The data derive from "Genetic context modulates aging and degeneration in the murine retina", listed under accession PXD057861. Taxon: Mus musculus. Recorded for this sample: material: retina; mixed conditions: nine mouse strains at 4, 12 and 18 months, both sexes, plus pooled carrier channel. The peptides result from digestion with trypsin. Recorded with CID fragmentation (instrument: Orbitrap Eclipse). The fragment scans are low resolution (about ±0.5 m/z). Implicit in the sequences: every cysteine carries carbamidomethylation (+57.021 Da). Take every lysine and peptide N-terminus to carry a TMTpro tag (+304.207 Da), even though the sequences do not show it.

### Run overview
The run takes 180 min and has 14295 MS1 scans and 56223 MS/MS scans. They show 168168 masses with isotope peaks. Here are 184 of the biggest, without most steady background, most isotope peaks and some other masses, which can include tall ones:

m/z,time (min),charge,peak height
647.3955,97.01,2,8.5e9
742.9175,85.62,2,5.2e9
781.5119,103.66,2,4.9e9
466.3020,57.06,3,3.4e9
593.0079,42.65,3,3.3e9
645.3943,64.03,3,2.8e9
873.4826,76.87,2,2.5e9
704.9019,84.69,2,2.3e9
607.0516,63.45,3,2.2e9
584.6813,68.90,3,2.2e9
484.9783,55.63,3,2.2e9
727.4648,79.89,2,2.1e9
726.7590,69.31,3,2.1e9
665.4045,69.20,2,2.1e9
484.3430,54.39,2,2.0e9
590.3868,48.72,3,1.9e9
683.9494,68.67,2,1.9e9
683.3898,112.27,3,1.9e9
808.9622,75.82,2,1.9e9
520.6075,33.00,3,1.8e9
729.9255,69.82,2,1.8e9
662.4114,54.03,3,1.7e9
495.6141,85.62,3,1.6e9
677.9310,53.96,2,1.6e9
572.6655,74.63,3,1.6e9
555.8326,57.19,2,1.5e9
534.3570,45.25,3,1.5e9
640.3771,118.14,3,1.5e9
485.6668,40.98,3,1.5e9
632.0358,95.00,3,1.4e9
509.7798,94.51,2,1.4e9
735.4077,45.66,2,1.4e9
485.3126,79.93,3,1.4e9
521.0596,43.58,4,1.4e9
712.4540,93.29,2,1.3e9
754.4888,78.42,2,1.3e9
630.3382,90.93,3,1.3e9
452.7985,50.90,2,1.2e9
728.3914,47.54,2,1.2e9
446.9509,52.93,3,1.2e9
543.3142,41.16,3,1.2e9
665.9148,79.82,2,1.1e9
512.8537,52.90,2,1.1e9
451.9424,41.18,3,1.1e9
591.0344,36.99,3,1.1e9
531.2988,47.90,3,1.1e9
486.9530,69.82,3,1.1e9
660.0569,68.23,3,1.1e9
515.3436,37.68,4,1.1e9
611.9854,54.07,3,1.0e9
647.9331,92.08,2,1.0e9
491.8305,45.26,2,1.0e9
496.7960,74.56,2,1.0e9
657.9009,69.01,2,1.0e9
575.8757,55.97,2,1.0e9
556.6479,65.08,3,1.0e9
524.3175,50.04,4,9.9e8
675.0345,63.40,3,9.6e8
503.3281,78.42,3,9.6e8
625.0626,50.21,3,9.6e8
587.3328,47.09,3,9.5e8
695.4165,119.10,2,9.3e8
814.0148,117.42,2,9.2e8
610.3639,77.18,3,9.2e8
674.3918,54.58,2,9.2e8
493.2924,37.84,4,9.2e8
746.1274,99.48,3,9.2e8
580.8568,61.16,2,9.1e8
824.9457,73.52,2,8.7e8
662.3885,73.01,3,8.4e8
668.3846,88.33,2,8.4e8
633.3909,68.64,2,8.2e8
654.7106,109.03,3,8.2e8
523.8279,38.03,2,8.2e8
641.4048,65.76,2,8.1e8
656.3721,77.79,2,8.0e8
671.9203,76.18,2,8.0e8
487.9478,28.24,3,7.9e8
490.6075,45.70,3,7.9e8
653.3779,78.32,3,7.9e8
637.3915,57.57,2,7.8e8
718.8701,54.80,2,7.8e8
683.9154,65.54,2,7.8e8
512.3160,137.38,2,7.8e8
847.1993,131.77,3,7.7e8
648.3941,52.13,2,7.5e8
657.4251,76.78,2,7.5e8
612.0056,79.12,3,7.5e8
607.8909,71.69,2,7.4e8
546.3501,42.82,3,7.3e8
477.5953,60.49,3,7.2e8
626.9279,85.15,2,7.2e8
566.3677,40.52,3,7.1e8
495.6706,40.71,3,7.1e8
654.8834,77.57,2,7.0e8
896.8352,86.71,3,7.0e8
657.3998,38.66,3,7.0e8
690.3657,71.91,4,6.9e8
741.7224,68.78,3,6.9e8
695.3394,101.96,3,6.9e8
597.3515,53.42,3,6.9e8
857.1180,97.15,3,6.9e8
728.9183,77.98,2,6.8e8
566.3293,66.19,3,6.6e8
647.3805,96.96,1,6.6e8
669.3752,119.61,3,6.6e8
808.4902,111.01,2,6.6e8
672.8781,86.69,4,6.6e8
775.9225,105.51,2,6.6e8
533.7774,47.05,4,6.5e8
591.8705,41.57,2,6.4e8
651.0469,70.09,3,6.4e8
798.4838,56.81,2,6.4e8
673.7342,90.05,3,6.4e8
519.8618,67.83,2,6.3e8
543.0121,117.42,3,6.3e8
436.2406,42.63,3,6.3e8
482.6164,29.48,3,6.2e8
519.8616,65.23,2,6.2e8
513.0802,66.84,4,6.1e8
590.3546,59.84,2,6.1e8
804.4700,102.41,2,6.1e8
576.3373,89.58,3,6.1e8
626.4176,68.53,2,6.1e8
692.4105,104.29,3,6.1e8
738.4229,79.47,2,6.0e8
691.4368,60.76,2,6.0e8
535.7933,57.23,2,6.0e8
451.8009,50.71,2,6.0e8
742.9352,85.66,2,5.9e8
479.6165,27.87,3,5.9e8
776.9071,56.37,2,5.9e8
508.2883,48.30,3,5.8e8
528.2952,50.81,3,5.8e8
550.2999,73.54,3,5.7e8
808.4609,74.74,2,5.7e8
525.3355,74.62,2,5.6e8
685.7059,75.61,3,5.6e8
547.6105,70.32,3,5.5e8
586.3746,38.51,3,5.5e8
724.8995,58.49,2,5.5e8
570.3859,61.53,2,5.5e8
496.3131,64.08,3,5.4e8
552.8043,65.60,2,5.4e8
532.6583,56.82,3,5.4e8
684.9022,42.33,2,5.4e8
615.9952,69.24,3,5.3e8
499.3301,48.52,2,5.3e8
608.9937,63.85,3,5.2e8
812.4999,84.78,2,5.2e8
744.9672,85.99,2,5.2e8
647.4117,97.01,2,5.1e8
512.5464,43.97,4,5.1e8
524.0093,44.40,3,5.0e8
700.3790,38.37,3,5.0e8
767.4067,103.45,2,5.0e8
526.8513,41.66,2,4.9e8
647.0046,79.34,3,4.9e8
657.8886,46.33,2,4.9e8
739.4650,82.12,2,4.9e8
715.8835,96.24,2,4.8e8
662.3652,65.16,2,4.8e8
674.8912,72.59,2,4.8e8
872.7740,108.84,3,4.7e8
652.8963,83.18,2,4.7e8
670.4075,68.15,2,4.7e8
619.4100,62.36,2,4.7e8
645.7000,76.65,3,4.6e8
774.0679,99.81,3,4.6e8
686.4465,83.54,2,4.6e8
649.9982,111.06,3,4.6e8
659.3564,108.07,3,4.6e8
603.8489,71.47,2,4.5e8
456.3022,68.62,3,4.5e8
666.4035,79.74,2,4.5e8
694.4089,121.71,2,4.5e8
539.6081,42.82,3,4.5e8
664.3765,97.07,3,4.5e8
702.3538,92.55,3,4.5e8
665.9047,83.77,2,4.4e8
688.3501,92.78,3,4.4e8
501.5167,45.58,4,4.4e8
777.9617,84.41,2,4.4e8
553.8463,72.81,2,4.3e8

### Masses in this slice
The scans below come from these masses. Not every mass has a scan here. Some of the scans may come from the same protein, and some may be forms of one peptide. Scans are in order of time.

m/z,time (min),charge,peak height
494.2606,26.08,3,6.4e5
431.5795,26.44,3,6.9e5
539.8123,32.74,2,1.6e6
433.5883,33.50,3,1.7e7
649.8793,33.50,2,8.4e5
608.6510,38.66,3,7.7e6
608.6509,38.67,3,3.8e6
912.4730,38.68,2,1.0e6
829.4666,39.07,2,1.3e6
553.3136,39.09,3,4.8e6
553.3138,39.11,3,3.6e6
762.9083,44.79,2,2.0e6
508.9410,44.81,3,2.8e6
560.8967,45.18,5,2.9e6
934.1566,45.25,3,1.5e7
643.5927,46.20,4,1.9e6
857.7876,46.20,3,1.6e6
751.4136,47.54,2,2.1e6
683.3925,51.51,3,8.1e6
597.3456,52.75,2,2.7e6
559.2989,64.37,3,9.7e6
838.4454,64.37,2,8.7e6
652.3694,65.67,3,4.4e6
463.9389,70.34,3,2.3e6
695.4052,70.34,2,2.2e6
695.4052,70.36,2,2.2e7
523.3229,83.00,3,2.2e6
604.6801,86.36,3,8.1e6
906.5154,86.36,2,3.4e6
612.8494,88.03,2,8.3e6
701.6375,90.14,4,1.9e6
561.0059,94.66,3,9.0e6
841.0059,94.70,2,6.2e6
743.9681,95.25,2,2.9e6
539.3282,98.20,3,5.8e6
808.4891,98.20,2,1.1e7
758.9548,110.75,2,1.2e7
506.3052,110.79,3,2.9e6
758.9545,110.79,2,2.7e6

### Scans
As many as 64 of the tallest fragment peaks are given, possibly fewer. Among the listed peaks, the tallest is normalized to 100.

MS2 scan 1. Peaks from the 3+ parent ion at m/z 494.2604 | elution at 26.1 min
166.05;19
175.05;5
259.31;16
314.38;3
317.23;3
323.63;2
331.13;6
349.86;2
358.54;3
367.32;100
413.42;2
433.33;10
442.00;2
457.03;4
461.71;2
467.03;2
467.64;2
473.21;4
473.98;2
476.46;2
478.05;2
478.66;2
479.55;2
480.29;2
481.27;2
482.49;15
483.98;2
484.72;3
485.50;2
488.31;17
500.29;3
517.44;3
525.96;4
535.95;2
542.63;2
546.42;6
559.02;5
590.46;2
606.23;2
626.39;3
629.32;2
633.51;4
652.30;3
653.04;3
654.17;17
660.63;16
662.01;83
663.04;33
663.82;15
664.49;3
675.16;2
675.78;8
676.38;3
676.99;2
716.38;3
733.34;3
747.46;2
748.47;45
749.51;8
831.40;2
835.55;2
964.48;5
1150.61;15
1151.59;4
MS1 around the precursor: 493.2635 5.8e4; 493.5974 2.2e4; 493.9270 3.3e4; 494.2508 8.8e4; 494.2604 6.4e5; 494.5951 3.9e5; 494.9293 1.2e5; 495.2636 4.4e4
Explained peaks: y1 = 175.05 | y2 = 331.13 | y2^2+ = 166.05 | y4 = 517.44 | y4^2+ = 259.31 | y5^2+ = 323.63 | y6 = 733.34 | y6^2+ = 367.32 | b1 = 433.33 | b2 = 546.42 | b3 = 633.51 | b4 = 748.47 | b5 = 835.55 | b6 = 964.48 | b8 = 1150.61 | b9^2+ = 654.17 | y4-NH3 = 500.29 | y6-NH3 = 716.38 | y7-NH3 = 831.40 | precursor-H2O^3+ = 488.31 | b4 iso1 = 749.51 | b8 iso1 = 1151.59
Proposed sequence: QLSDSEGERR - near certain
From: Rootletin (Crocc, Q8CJ40)

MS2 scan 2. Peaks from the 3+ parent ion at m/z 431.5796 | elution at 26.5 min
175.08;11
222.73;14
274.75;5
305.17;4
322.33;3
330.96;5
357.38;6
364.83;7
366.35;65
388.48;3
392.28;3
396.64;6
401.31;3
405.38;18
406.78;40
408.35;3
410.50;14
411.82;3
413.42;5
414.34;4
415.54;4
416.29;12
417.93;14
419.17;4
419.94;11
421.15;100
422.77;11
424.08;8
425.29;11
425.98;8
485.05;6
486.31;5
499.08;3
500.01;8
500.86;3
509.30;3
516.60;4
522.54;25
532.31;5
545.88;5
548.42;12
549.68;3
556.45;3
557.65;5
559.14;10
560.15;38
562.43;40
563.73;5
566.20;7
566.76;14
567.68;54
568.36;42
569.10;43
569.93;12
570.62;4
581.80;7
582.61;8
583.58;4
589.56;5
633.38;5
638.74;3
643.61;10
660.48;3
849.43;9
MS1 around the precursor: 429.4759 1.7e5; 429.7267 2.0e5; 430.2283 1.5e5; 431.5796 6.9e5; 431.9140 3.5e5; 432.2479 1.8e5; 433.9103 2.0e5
Explained peaks: y1 = 175.08 | y3^2+ = 222.73 | y5 = 660.48 | y6^2+ = 366.35 | b2 = 562.43 | b3 = 633.38 | b5 = 849.43 | b5^2+ = 425.29 | b7^2+ = 560.15 | b5-H2O^2+ = 416.29 | a1 = 405.38
Proposed sequence: QEASELRR - near certain
From: Rootletin (Crocc, Q8CJ40)

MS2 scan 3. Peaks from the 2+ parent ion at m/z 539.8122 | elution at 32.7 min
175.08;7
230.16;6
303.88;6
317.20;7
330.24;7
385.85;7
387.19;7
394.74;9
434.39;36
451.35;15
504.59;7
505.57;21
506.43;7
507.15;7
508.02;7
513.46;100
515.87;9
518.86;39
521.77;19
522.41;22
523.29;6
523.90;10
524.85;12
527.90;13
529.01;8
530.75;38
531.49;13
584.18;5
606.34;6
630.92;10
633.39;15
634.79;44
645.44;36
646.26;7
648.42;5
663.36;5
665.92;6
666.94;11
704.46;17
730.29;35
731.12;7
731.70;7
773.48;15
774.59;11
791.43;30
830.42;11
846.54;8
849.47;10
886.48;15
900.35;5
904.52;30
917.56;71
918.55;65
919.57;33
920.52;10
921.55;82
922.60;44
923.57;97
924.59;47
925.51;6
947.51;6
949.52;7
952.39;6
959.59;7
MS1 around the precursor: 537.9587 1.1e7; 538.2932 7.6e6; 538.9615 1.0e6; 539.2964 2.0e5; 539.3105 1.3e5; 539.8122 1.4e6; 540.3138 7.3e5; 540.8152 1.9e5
Explained peaks: y1 = 175.08 | y6 = 645.44 | b1 = 434.39 | b3 = 633.39 | b4 = 704.46 | b5 = 791.43 | b6 = 904.52 | b5-H2O = 773.48 | b6-H2O = 886.48 | precursor-H2O^2+ = 530.75 | y6 iso1 = 646.26
Proposed sequence: EAQASLR - near certain
From: Rootletin (Crocc, Q8CJ40)

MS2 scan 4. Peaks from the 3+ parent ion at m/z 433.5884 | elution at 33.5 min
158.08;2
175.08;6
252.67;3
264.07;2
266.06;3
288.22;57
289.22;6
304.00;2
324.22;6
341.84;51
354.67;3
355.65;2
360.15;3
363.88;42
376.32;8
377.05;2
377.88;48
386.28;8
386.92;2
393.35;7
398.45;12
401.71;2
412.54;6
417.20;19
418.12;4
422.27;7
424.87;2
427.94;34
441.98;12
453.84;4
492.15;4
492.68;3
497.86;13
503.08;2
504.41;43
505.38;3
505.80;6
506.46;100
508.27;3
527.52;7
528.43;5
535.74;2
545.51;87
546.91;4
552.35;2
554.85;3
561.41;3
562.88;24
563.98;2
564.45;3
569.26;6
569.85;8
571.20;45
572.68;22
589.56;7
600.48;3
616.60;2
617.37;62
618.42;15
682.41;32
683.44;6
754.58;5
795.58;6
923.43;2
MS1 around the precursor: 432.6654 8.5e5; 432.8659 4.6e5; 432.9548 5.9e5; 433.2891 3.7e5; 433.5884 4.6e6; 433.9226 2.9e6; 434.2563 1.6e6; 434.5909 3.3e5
Explained peaks: y1 = 175.08 | y2 = 288.22 | y3 = 417.20 | y4 = 545.51 | y5 = 682.41 | y5^2+ = 341.84 | y6 = 795.58 | y6^2+ = 398.45 | b1 = 376.32 | b2 = 504.41 | b3 = 617.37 | b4 = 754.58 | b4^2+ = 377.88 | b5^2+ = 441.98 | b6^2+ = 506.46 | b7^2+ = 562.88 | y1-NH3 = 158.08 | b3-NH3 = 600.48 | precursor-H2O^3+ = 427.94 | y3 iso1 = 418.12 | b2 iso1 = 505.38 | b3 iso1 = 618.42 | y5 iso1 = 683.44
Proposed sequence: AQLHQELR - near certain
From: Rootletin (Crocc, Q8CJ40)

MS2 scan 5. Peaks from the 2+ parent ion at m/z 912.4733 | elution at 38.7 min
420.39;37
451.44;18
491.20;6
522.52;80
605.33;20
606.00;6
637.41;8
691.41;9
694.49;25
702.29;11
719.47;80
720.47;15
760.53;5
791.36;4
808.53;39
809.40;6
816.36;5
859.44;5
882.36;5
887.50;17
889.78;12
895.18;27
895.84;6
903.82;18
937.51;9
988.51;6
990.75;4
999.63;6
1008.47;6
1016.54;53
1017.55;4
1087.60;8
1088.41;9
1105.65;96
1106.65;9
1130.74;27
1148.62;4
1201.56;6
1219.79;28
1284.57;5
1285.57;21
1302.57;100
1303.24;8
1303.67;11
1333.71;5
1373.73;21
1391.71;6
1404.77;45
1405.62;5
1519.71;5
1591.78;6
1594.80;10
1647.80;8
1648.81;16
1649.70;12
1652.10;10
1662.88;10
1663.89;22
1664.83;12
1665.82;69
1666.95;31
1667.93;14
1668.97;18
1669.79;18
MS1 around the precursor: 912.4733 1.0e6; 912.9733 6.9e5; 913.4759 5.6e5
Explained peaks: y1 = 451.44 | y2 = 522.52 | y3 = 637.41 | y4 = 694.49 | y5 = 808.53 | y6 = 937.51 | y7 = 1008.47 | y8 = 1105.65 | y9 = 1219.79 | y10 = 1333.71 | y11 = 1404.77 | b1 = 420.39 | b3 = 605.33 | b4 = 719.47 | b5 = 816.36 | b6 = 887.50 | b7 = 1016.54 | b8 = 1130.74 | b10 = 1302.57 | b11 = 1373.73 | y7-H2O = 990.75 | y8-H2O = 1087.60 | y9-H2O = 1201.56 | b4-NH3 = 702.29 | b7-NH3 = 999.63 | b10-H2O = 1284.57 | b10-NH3 = 1285.57 | a4 = 691.41 | a7 = 988.51 | precursor-H2O^2+ = 903.82 | b4 iso1 = 720.47 | y5 iso1 = 809.40 | b7 iso1 = 1017.55 | y8 iso1 = 1106.65 | y11 iso1 = 1405.62
Proposed sequence: DANNPAENGDAK - near certain
From: Non-histone chromosomal protein HMG-17 (Hmgn2, P09602)

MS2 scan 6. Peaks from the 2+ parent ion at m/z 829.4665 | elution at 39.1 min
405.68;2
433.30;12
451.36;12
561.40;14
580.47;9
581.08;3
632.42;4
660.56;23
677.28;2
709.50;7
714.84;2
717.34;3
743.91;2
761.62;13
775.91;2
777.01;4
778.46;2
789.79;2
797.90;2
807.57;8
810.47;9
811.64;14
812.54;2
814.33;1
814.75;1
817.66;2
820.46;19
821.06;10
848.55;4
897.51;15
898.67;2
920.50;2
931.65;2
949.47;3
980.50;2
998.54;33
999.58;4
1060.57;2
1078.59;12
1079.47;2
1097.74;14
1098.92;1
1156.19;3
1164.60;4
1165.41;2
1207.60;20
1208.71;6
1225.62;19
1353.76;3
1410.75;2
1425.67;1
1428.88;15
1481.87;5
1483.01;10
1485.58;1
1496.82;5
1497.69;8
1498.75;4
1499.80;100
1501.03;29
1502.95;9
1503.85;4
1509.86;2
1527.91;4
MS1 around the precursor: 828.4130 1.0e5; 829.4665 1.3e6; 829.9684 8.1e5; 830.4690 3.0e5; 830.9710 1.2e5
Explained peaks: y1 = 451.36 | y2 = 580.47 | y3 = 709.50 | y4 = 810.47 | y5 = 897.51 | y6 = 998.54 | y7 = 1097.74 | y8 = 1225.62 | b1 = 433.30 | b2 = 561.40 | b3 = 660.56 | b4 = 761.62 | b5 = 848.55 | b6 = 949.47 | b7 = 1078.59 | b8 = 1207.60 | y6-H2O = 980.50 | b7-H2O = 1060.57 | a3 = 632.42 | precursor-H2O^2+ = 820.46 | y5 iso1 = 898.67 | y6 iso1 = 999.58 | b7 iso1 = 1079.47 | y7 iso1 = 1098.92
Proposed sequence: QQVTSTEEK - near certain
From: Rootletin (Crocc, Q8CJ40)

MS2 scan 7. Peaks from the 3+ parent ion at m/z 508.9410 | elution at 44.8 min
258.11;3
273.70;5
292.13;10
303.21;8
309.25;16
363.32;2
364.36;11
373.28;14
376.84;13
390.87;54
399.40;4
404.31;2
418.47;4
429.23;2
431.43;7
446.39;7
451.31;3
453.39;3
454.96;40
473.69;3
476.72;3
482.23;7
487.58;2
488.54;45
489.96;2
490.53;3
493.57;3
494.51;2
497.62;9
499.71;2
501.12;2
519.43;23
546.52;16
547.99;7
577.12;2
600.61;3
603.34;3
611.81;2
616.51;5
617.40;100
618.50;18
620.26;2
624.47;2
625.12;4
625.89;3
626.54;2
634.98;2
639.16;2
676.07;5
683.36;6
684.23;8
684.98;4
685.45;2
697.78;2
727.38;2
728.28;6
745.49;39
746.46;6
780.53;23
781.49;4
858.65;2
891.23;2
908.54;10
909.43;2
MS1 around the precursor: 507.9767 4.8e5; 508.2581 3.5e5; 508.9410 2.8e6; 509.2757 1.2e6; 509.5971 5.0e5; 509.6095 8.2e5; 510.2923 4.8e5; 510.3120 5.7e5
Explained peaks: y2 = 303.21 | y3 = 431.43 | y4 = 488.54 | y5^2+ = 309.25 | y6 = 745.49 | y6^2+ = 373.28 | y8^2+ = 490.53 | b1 = 418.47 | b2 = 546.52 | b4 = 780.53 | b4^2+ = 390.87 | b6^2+ = 519.43 | b7^2+ = 547.99 | b9^2+ = 676.07 | y6-H2O^2+ = 364.36 | y7^2+ or b5^2+ = 454.96 | y5 or b3 = 617.40 | y7 or b5 = 908.54 | y6 iso1 = 746.46 | b4 iso1 = 781.49
Proposed sequence: LQAYQEGQQR - near certain
From: Rootletin (Crocc, Q8CJ40)

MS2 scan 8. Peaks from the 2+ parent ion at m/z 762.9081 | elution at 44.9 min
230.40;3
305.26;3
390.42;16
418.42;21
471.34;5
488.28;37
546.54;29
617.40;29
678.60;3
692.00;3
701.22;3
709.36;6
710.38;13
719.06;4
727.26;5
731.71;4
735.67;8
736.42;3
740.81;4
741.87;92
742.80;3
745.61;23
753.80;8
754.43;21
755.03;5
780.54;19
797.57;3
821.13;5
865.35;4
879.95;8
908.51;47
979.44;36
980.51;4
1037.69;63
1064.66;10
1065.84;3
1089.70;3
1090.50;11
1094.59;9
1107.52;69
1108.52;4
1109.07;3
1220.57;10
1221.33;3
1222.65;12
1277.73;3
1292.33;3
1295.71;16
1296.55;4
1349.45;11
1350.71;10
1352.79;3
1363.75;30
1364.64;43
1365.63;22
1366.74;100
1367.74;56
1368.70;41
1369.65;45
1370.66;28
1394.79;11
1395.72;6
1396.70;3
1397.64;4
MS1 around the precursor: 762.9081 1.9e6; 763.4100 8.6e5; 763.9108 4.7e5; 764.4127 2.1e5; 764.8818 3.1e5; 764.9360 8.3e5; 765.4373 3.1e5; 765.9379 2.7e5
Same neutral mass as scan 7, in a different charge state and at about the same time. Recurring here: that scan's b1, b2, b4, y4 and y6.
Explained peaks: y4 = 488.28 | y6 = 745.61 | y7 = 908.51 | y8 = 979.44 | y9 = 1107.52 | b1 = 418.42 | b2 = 546.54 | b4 = 780.54 | b6 = 1037.69 | b7 = 1094.59 | b8 = 1222.65 | b9 = 1350.71 | y4-NH3 = 471.34 | y9-H2O = 1089.70 | y9-NH3 = 1090.50 | a1 = 390.42 | y5 or b3 = 617.40 | y8 iso1 = 980.51 | y9 iso1 = 1108.52
Proposed sequence: LQAYQEGQQR - near certain
From: Rootletin (Crocc, Q8CJ40)

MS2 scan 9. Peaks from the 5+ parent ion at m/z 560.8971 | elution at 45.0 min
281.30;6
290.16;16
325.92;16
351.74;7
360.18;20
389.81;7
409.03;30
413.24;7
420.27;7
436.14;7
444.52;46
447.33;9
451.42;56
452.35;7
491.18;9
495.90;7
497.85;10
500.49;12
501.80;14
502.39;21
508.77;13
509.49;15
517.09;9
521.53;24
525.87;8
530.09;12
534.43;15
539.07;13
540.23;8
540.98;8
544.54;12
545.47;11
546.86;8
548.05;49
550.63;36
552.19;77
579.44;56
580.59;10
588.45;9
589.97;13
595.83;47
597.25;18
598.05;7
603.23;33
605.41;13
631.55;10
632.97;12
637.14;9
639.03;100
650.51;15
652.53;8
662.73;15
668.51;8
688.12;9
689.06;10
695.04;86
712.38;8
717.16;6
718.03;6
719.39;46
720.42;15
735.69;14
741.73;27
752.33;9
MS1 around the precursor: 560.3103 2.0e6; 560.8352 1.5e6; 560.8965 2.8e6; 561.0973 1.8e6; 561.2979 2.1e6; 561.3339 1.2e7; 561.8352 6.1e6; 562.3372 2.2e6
Relative to scan 5, this peptide measures about 976.52 Da heavier. The peaks in common include that scan's b1, b3, b4 and y1.
Explained peaks: y1 = 451.42 | y2 = 579.44 | y3 = 650.51 | y4^2+ = 389.81 | y11^3+ = 595.83 | y12^3+ = 639.03 | y14^3+ = 695.04 | b1 = 420.27 | b3 = 605.41 | b4 = 719.39 | b10^2+ = 652.53 | b11^2+ = 688.12 | y1 iso1 = 452.35 | y2 iso1 = 580.59 | b4 iso1 = 720.42
Proposed sequence: DANNPAEN[+0.9840]GDAKTDQAQK - very likely
From: Non-histone chromosomal protein HMG-17 (Hmgn2, P09602)

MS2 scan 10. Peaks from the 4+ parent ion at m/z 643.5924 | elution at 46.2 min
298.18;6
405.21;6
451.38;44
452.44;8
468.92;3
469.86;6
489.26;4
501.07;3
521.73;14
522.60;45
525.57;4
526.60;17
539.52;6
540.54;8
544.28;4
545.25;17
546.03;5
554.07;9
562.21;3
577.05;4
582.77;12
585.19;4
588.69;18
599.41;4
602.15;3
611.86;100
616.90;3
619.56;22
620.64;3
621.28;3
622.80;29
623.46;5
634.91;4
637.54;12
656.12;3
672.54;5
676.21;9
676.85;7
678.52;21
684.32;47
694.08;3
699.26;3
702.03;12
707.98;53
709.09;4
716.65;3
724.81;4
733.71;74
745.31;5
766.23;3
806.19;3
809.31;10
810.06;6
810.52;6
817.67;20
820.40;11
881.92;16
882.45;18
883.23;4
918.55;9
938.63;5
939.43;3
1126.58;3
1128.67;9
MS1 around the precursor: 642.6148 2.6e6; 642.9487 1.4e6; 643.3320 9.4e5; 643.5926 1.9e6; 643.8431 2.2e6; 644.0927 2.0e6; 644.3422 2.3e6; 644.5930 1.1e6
Against scan 5, this peptide measures about 747.41 Da heavier. Shared peaks include scan 5's y1, y2 and y3.
Explained peaks: y1 = 451.38 | y2 = 522.60 | y3 = 637.54 | y6 = 938.63 | y8^2+ = 554.07 | b5^2+ = 526.60 | b9^2+ = 733.71 | b11^2+ = 817.67 | b12^2+ = 882.45 | b4 or b7^2+ = 619.56 | y1 iso1 = 452.44
Proposed sequence: ADAGKDANNPAEN[+0.9840]GDAK - very likely
From: Non-histone chromosomal protein HMG-17 (Hmgn2, P09602)

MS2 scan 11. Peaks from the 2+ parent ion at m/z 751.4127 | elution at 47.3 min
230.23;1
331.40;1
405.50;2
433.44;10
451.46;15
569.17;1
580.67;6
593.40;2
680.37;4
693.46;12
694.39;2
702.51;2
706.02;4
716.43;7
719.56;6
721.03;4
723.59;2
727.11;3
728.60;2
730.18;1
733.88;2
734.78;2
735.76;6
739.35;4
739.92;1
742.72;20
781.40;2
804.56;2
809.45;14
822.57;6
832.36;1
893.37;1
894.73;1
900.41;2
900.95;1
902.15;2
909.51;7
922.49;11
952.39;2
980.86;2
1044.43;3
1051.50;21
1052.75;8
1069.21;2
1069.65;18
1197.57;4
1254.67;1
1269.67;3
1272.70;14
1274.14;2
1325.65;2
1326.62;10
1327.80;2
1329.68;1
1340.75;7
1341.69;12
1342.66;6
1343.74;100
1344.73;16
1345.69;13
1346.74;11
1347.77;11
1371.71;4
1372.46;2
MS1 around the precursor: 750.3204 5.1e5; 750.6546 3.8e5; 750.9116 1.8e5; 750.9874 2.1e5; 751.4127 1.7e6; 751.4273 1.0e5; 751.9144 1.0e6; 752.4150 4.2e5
Explained peaks: y1 = 451.46 | y2 = 580.67 | y3 = 693.46 | y4 = 822.57 | y5 = 909.51 | y6 = 1069.65 | b1 = 433.44 | b2 = 593.40 | b3 = 680.37 | b4 = 809.45 | b5 = 922.49 | b6 = 1051.50 | y4-H2O = 804.56 | a4 = 781.40 | precursor-H2O^2+ = 742.72 | y3 iso1 = 694.39
Proposed sequence: QCSELEK - near certain
From: Rootletin (Crocc, Q8CJ40)

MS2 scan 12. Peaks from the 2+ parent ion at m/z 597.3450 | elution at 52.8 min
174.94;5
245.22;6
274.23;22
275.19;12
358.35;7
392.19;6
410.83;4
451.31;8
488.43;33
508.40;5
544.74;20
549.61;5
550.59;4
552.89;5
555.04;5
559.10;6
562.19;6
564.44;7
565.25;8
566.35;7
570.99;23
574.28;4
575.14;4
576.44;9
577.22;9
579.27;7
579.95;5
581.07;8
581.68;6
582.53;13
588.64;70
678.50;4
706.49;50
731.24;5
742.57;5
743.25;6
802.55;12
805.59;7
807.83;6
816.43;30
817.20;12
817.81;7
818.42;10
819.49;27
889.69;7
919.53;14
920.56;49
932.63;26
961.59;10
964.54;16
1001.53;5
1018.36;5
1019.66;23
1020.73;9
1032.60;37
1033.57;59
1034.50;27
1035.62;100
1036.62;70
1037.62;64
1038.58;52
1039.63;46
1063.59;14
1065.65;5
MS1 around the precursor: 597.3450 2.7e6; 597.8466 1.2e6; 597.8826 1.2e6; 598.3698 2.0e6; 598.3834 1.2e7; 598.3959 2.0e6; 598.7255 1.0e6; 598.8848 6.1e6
Explained peaks: y4 = 488.43 | y7 = 802.55 | b1 = 392.19 | b4 = 706.49 | b5 = 819.49 | b6 = 932.63 | b7 = 1019.66 | y2-NH3 = 245.22 | y3-NH3 = 358.35 | a4 = 678.50 | precursor-H2O^2+ = 588.64 | b7 iso1 = 1020.73
Proposed sequence: SANELLSR - near certain
From: Rootletin (Crocc, Q8CJ40)

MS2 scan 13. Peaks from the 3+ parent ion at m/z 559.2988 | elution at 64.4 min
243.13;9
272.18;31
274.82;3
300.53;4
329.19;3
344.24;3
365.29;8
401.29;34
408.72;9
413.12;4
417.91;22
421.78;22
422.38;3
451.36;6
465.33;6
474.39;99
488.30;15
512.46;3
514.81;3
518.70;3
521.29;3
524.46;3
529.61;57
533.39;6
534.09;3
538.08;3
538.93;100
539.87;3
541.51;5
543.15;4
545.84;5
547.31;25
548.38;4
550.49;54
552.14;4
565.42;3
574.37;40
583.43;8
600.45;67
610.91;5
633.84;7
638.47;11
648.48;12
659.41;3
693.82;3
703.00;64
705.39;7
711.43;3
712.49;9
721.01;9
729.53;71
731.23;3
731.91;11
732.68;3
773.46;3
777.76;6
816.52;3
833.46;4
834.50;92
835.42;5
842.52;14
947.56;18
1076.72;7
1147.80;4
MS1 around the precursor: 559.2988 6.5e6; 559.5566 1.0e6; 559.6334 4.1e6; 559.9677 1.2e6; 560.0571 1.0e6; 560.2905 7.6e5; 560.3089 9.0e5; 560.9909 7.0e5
Explained peaks: y2 = 272.18 | y3 = 401.29 | y5 = 600.45 | y6 = 729.53 | y6^2+ = 365.29 | y7 = 842.52 | y7^2+ = 421.78 | y9^2+ = 514.81 | b2 = 547.31 | b3 = 648.48 | b4 = 705.39 | b5 = 834.50 | b5^2+ = 417.91 | b6 = 947.56 | b6^2+ = 474.39 | b7 = 1076.72 | b7^2+ = 538.93 | b8 = 1147.80 | b8^2+ = 574.37 | b9^2+ = 638.47 | b10^2+ = 703.00 | y5-NH3 = 583.43 | b5-H2O = 816.52 | b2 iso1 = 548.38 | b5 iso1 = 835.42
Proposed sequence: LETGELEAQEPR - near certain
From: Rootletin (Crocc, Q8CJ40)

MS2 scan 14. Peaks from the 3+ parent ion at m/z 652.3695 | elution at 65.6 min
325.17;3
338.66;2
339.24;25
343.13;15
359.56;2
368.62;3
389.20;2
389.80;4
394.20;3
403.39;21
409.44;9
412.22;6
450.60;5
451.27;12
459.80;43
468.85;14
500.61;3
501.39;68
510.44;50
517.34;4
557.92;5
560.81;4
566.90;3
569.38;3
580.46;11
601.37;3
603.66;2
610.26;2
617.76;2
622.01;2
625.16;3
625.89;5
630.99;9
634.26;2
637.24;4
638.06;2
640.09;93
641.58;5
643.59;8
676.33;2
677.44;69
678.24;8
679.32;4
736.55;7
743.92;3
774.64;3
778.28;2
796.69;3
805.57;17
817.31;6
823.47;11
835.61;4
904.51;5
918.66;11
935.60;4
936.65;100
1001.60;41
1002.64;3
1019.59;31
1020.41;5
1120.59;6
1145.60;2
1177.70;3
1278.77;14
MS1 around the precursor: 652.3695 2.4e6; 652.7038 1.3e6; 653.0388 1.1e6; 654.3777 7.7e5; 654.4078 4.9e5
Explained peaks: y2 = 580.46 | y3 = 677.44 | y3^2+ = 339.24 | y4^2+ = 389.80 | y5 = 835.61 | y7 = 1019.59 | y7^2+ = 510.44 | y8^2+ = 566.90 | b4 = 637.24 | b5 = 736.55 | b6 = 823.47 | b7 = 936.65 | b7^2+ = 468.85 | b8^2+ = 517.34 | b9 = 1120.59 | b9^2+ = 560.81 | b10 = 1177.70 | b11 = 1278.77 | b11^2+ = 640.09 | y6-H2O = 904.51 | y7-H2O^2+ = 501.39 | b6-H2O = 805.57 | b7-H2O = 918.66 | b7-H2O^2+ = 459.80 | b11-H2O^2+ = 630.99 | y1 or a2 = 451.27 | y3 iso1 = 678.24 | y7 iso1 = 1020.41
Proposed sequence: SSASVSLPSGTPEK - near certain
From: a variant or close relative of Rootletin (Crocc, Q8CJ40)

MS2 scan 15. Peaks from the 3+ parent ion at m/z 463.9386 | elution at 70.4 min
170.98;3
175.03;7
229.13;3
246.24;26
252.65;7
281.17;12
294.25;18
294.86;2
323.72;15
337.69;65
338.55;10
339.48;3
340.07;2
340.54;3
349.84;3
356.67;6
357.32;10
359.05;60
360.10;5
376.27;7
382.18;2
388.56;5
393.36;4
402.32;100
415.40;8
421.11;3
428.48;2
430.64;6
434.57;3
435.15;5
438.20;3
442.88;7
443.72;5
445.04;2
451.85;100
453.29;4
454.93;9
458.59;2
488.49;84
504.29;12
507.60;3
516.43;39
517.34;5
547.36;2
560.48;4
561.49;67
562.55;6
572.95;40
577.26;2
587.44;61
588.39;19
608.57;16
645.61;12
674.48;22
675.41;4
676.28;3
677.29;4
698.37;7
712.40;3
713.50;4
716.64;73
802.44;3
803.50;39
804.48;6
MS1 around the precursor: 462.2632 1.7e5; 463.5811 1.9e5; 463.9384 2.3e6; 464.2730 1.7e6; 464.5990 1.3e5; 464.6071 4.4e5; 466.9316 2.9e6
Explained peaks: y2 = 246.24 | y4 = 488.49 | y5 = 587.44 | y5^2+ = 294.25 | y6 = 716.64 | y6^2+ = 359.05 | y7^2+ = 415.40 | b1 = 376.27 | b2 = 504.29 | b3 = 561.49 | b4 = 674.48 | b5 = 803.50 | b5^2+ = 402.32 | b6^2+ = 451.85 | b7^2+ = 516.43 | b8^2+ = 572.95 | b9^2+ = 608.57 | b3 iso1 = 562.55 | y5 iso1 = 588.39 | b4 iso1 = 675.41 | b5 iso1 = 804.48
Proposed sequence: AQGLEVELAR - near certain
From: Rootletin (Crocc, Q8CJ40)

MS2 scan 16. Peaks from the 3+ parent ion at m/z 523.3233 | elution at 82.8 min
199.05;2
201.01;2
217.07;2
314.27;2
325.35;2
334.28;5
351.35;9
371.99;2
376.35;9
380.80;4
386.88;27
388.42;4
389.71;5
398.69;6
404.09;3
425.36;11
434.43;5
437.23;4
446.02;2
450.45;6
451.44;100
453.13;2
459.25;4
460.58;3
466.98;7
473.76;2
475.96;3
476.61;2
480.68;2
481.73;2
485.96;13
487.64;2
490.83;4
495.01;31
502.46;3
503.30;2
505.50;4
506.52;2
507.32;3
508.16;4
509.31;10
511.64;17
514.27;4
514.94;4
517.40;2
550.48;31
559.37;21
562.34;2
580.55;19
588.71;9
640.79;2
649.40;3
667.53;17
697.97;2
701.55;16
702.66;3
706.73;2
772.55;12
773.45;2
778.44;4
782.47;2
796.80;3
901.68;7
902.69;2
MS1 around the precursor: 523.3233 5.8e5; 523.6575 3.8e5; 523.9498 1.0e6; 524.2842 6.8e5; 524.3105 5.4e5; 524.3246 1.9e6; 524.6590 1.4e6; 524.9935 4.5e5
Explained peaks: y1 = 451.44 | y2 = 580.55 | y3 = 667.53 | y6^2+ = 490.83 | b4 = 701.55 | b4^2+ = 351.35 | b5 = 772.55 | b5^2+ = 386.88 | b6 = 901.68 | b7^2+ = 495.01 | b8^2+ = 559.37 | y5-H2O^2+ = 425.36 | b7-H2O^2+ = 485.96 | b8-H2O^2+ = 550.48 | b4 iso1 = 702.66 | b5 iso1 = 773.45 | b6 iso1 = 902.69
Proposed sequence: GLLLAESEK - near certain
From: Rootletin (Crocc, Q8CJ40)

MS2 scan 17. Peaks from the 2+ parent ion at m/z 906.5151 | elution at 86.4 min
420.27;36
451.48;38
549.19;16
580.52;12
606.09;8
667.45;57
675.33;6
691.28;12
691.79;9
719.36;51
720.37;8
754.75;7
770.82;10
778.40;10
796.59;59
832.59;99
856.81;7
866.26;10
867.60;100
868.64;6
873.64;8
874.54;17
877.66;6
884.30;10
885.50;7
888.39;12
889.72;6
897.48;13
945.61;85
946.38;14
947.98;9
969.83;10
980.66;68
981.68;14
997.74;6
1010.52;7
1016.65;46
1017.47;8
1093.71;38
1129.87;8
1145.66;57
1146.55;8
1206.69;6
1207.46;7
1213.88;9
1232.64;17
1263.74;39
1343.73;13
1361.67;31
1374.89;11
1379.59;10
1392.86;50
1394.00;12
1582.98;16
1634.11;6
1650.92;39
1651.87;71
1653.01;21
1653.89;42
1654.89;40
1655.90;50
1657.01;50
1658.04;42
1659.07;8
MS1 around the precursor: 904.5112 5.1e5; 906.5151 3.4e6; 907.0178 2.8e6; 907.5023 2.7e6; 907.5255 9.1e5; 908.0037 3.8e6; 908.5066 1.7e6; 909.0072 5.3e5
Against scan 16, this peptide measures about 244.07 Da heavier. Shared peaks include that scan's y1, y2 and y3. Shifted by that mass: scan 16's b4 to 945.61 (b6 here), b5 to 1016.65 (b7 here), b6 to 1145.66 (b8 here).
Explained peaks: y1 = 451.48 | y2 = 580.52 | y3 = 667.45 | y4 = 796.59 | y5 = 867.60 | y6 = 980.66 | y7 = 1093.71 | y8 = 1206.69 | y9 = 1263.74 | y10 = 1392.86 | b1 = 420.27 | b2 = 549.19 | b4 = 719.36 | b5 = 832.59 | b6 = 945.61 | b7 = 1016.65 | b8 = 1145.66 | b9 = 1232.64 | b10 = 1361.67 | y4-H2O = 778.40 | y10-H2O = 1374.89 | b10-H2O = 1343.73 | a4 = 691.28 | precursor-H2O^2+ = 897.48 | b4 iso1 = 720.37 | y5 iso1 = 868.64 | y6 iso1 = 981.68 | b7 iso1 = 1017.47 | b8 iso1 = 1146.55 | y10 iso1 = 1394.00
Proposed sequence: DEGLLLAESEK - near certain
From: Rootletin (Crocc, Q8CJ40)

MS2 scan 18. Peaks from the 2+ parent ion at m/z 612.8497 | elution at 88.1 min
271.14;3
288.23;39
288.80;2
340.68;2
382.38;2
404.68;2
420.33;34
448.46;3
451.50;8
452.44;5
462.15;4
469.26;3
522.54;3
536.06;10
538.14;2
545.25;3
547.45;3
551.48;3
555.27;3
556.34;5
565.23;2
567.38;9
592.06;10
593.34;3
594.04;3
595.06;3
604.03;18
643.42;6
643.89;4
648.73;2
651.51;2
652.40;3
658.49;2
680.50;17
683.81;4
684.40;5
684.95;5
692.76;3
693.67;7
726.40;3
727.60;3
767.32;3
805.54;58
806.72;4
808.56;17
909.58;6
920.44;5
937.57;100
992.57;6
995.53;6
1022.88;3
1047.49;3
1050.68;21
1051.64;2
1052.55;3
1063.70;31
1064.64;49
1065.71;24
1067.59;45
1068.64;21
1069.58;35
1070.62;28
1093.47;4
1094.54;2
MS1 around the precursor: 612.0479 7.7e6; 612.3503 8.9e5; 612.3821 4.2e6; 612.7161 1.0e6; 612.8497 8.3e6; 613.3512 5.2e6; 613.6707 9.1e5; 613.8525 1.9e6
Explained peaks: y2 = 288.23 | y5 = 658.49 | y6 = 805.54 | b1 = 420.33 | b2 = 567.38 | b3 = 680.50 | b4 = 808.56 | b5 = 937.57 | b6 = 1050.68 | a3 = 652.40 | a5 = 909.58 | precursor-H2O^2+ = 604.03 | y6 iso1 = 806.72 | b6 iso1 = 1051.64
Proposed sequence: DFLQELR - near certain
From: Rootletin (Crocc, Q8CJ40)

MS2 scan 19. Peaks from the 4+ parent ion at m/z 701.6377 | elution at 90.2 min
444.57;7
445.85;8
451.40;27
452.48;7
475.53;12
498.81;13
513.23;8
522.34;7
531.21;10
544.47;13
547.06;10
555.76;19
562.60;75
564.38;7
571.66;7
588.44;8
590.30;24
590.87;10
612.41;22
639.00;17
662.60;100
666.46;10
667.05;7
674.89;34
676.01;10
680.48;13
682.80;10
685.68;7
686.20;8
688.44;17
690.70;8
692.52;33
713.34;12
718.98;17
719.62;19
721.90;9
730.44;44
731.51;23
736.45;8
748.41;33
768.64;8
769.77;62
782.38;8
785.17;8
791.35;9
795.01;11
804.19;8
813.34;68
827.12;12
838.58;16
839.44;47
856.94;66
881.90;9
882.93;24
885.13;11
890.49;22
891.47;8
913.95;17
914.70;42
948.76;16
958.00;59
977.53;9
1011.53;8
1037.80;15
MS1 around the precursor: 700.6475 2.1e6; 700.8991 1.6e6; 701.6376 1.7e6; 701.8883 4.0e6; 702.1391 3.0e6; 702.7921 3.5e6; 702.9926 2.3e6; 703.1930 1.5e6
Explained peaks: y1 = 451.40 | y2 = 588.44 | y9^2+ = 662.60 | y10^2+ = 718.98 | y11^2+ = 769.77 | y12^2+ = 813.34 | y13^2+ = 856.94 | y14^2+ = 913.95 | y15^2+ = 958.00 | y15^3+ = 639.00 | y16^2+ = 1037.80 | y16^3+ = 692.52 | y18^3+ = 748.41 | b2 = 475.53 | b3 = 562.60 | b5 = 730.44 | b6 = 890.49 | b7 = 977.53 | b13^2+ = 791.35 | b3-H2O = 544.47 | y1 iso1 = 452.48 | b5 iso1 = 731.51 | b6 iso1 = 891.47
Proposed sequence: GLSPACSDSSTLTLIHSALHK - near certain
From: Rootletin (Crocc, Q8CJ40)

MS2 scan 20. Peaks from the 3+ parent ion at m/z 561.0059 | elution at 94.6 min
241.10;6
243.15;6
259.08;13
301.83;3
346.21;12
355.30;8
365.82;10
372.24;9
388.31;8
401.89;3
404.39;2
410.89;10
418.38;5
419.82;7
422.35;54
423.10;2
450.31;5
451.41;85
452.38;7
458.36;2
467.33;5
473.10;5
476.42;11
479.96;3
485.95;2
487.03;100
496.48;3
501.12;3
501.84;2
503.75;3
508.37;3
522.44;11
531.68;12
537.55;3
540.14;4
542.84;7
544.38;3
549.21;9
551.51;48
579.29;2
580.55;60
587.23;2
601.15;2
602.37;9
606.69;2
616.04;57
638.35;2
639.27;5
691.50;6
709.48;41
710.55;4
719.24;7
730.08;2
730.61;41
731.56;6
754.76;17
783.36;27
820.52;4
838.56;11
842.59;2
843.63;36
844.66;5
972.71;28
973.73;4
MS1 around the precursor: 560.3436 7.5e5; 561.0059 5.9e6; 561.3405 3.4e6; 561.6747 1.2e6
Explained peaks: y1 = 451.41 | y2 = 580.55 | y3 = 709.48 | y3^2+ = 355.30 | y4 = 838.56 | y4^2+ = 419.82 | y5^2+ = 476.42 | b1 = 418.38 | b3 = 602.37 | b4 = 730.61 | b4^2+ = 365.82 | b5 = 843.63 | b5^2+ = 422.35 | b6 = 972.71 | b6^2+ = 487.03 | b7^2+ = 551.51 | b8^2+ = 616.04 | y3-H2O = 691.50 | y4-H2O = 820.52 | y4-H2O^2+ = 410.89 | y1 iso1 = 452.38 | y3 iso1 = 710.55 | b4 iso1 = 731.56 | b5 iso1 = 844.66 | b6 iso1 = 973.73
Proposed sequence: LIAQLEEEK - near certain
From: Rootletin (Crocc, Q8CJ40)

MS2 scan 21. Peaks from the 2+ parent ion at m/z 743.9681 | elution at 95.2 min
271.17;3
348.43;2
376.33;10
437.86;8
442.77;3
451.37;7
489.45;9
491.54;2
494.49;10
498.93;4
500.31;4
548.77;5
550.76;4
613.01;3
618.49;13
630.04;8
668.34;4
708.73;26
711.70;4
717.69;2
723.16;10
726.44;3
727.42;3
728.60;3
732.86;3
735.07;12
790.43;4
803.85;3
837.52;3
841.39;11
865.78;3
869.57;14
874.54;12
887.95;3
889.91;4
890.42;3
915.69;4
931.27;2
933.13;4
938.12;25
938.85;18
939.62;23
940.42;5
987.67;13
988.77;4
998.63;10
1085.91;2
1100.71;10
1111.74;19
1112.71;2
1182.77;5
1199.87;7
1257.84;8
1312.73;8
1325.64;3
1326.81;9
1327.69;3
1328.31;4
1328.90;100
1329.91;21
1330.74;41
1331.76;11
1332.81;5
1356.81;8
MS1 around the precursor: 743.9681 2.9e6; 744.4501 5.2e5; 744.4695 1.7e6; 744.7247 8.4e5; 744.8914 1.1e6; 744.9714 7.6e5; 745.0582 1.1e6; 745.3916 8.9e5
Explained peaks: y4 = 500.31 | y7 = 869.57 | y8 = 998.63 | y9 = 1111.74 | b1 = 376.33 | b2 = 489.45 | b3 = 618.49 | b5 = 874.54 | b6 = 987.67 | b7 = 1100.71 | b8 = 1199.87 | b9 = 1312.73 | y2-NH3 = 271.17 | b4-H2O = 728.60 | b8-NH3 = 1182.77 | a1 = 348.43 | precursor-H2O^2+ = 735.07 | b6 iso1 = 988.77 | y9 iso1 = 1112.71
Proposed sequence: ALEQQILVLR - near certain
From: Rootletin (Crocc, Q8CJ40)

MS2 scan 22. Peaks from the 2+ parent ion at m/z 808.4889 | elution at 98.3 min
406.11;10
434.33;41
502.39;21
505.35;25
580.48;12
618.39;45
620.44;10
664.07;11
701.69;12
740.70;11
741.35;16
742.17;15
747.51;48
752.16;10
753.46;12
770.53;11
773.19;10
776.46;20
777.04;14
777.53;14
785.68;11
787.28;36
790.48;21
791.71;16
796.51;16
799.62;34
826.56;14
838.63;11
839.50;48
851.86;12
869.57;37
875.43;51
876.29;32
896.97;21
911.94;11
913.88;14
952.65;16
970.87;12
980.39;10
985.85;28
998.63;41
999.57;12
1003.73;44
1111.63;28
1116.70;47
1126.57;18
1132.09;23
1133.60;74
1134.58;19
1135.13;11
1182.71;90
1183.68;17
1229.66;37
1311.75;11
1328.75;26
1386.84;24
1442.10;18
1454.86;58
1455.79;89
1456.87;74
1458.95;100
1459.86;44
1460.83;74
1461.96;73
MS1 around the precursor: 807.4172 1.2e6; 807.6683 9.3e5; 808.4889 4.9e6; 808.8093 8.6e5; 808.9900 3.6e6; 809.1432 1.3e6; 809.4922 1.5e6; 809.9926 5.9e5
Compared with scan 21, this peptide measures about 129.04 Da heavier. The peaks in common include that scan's y7, y8 and y9. Shifted by that mass: that scan's b1 to 505.35 (b2 here), b2 to 618.39 (b3 here), b3 to 747.51 (b4 here), b5 to 1003.73 (b6 here), b6 to 1116.70 (b7 here).
Explained peaks: y6 = 741.35 | y7 = 869.57 | y8 = 998.63 | y9 = 1111.63 | y10 = 1182.71 | b1 = 434.33 | b2 = 505.35 | b3 = 618.39 | b4 = 747.51 | b5 = 875.43 | b6 = 1003.73 | b7 = 1116.70 | b8 = 1229.66 | b9 = 1328.75 | b9-NH3 = 1311.75 | a1 = 406.11 | precursor-H2O^2+ = 799.62 | b5 iso1 = 876.29 | y8 iso1 = 999.57 | y10 iso1 = 1183.68
Proposed sequence: EALEQQILVLR - near certain
From: Rootletin (Crocc, Q8CJ40)

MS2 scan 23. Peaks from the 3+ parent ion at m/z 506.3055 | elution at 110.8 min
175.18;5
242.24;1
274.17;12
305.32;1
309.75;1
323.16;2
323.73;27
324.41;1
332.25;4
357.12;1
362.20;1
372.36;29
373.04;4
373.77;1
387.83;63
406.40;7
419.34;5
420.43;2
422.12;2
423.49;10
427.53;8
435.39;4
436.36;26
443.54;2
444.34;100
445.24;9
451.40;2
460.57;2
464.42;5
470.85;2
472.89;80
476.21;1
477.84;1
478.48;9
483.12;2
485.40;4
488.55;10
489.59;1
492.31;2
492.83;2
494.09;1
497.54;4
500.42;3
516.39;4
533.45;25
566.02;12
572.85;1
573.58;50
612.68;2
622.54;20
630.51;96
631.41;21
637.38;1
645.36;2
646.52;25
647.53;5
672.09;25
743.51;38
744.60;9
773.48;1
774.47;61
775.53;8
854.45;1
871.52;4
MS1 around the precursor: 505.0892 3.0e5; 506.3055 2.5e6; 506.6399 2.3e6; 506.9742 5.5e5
Explained peaks: y1 = 175.18 | y2 = 274.17 | y4 = 516.39 | y5 = 573.58 | y6 = 630.51 | y7 = 743.51 | y7^2+ = 372.36 | y8 = 871.52 | y8^2+ = 436.36 | b2 = 533.45 | b3 = 646.52 | b4 = 774.47 | b5^2+ = 444.34 | b6^2+ = 472.89 | b8^2+ = 566.02 | b9^2+ = 622.54 | b10^2+ = 672.09 | y8-H2O^2+ = 427.53 | b5-H2O^2+ = 435.39 | precursor-H2O^3+ = 500.42 | y6 iso1 = 631.41 | b3 iso1 = 647.53 | y7 iso1 = 744.60 | b4 iso1 = 775.53
Proposed sequence: DLLQLGGELVR - near certain
From: Rootletin (Crocc, Q8CJ40)

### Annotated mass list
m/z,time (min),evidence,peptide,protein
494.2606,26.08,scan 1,QLSDSEGERR,Crocc
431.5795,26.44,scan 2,QEASELRR,Crocc
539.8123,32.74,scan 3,EAQASLR,Crocc
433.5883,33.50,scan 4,AQLHQELR,Crocc
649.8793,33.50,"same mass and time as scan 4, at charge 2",AQLHQELR,Crocc
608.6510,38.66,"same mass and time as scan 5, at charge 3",DANNPAENGDAK,Hmgn2
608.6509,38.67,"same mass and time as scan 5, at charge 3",DANNPAENGDAK,Hmgn2
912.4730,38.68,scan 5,DANNPAENGDAK,Hmgn2
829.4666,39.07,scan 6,QQVTSTEEK,Crocc
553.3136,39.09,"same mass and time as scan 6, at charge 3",QQVTSTEEK,Crocc
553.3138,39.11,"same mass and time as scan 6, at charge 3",QQVTSTEEK,Crocc
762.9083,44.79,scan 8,LQAYQEGQQR,Crocc
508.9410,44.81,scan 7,LQAYQEGQQR,Crocc
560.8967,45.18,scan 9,DANNPAEN[+0.9840]GDAKTDQAQK,Hmgn2
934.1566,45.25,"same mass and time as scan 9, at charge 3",DANNPAEN[+0.9840]GDAKTDQAQK,Hmgn2
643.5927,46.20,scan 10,ADAGKDANNPAEN[+0.9840]GDAK,Hmgn2
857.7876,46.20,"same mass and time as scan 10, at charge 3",ADAGKDANNPAEN[+0.9840]GDAK,Hmgn2
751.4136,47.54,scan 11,QCSELEK,Crocc
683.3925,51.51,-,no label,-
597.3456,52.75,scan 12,SANELLSR,Crocc
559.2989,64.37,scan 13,LETGELEAQEPR,Crocc
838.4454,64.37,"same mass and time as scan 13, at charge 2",LETGELEAQEPR,Crocc
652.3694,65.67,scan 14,SSASVSLPSGTPEK,a variant or close relative of Crocc
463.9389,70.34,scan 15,AQGLEVELAR,Crocc
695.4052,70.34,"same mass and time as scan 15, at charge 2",AQGLEVELAR,Crocc
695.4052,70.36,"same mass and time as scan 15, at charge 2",AQGLEVELAR,Crocc
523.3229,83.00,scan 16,GLLLAESEK,Crocc
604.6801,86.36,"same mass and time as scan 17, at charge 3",DEGLLLAESEK,Crocc
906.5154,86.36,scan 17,DEGLLLAESEK,Crocc
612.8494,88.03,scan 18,DFLQELR,Crocc
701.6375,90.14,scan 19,GLSPACSDSSTLTLIHSALHK,Crocc
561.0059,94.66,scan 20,LIAQLEEEK,Crocc
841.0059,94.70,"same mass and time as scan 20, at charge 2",LIAQLEEEK,Crocc
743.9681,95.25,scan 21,ALEQQILVLR,Crocc
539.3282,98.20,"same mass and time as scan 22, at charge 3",EALEQQILVLR,Crocc
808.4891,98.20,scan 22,EALEQQILVLR,Crocc
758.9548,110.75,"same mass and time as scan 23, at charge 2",DLLQLGGELVR,Crocc
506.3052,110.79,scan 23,DLLQLGGELVR,Crocc
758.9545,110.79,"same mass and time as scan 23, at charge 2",DLLQLGGELVR,Crocc

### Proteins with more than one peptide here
- Scans 1, 2, 3, 4, 6, 7, 8, 11, 12, 13, 14, 15, 16, 17, 18, 19, 20, 21, 22 and 23: 19 peptides of Rootletin (Crocc, Q8CJ40) or of its close relatives.
- Scans 5, 9 and 10: 3 peptides of Non-histone chromosomal protein HMG-17 (Hmgn2, P09602). These scans cover residues 60-82 of its 90 residues.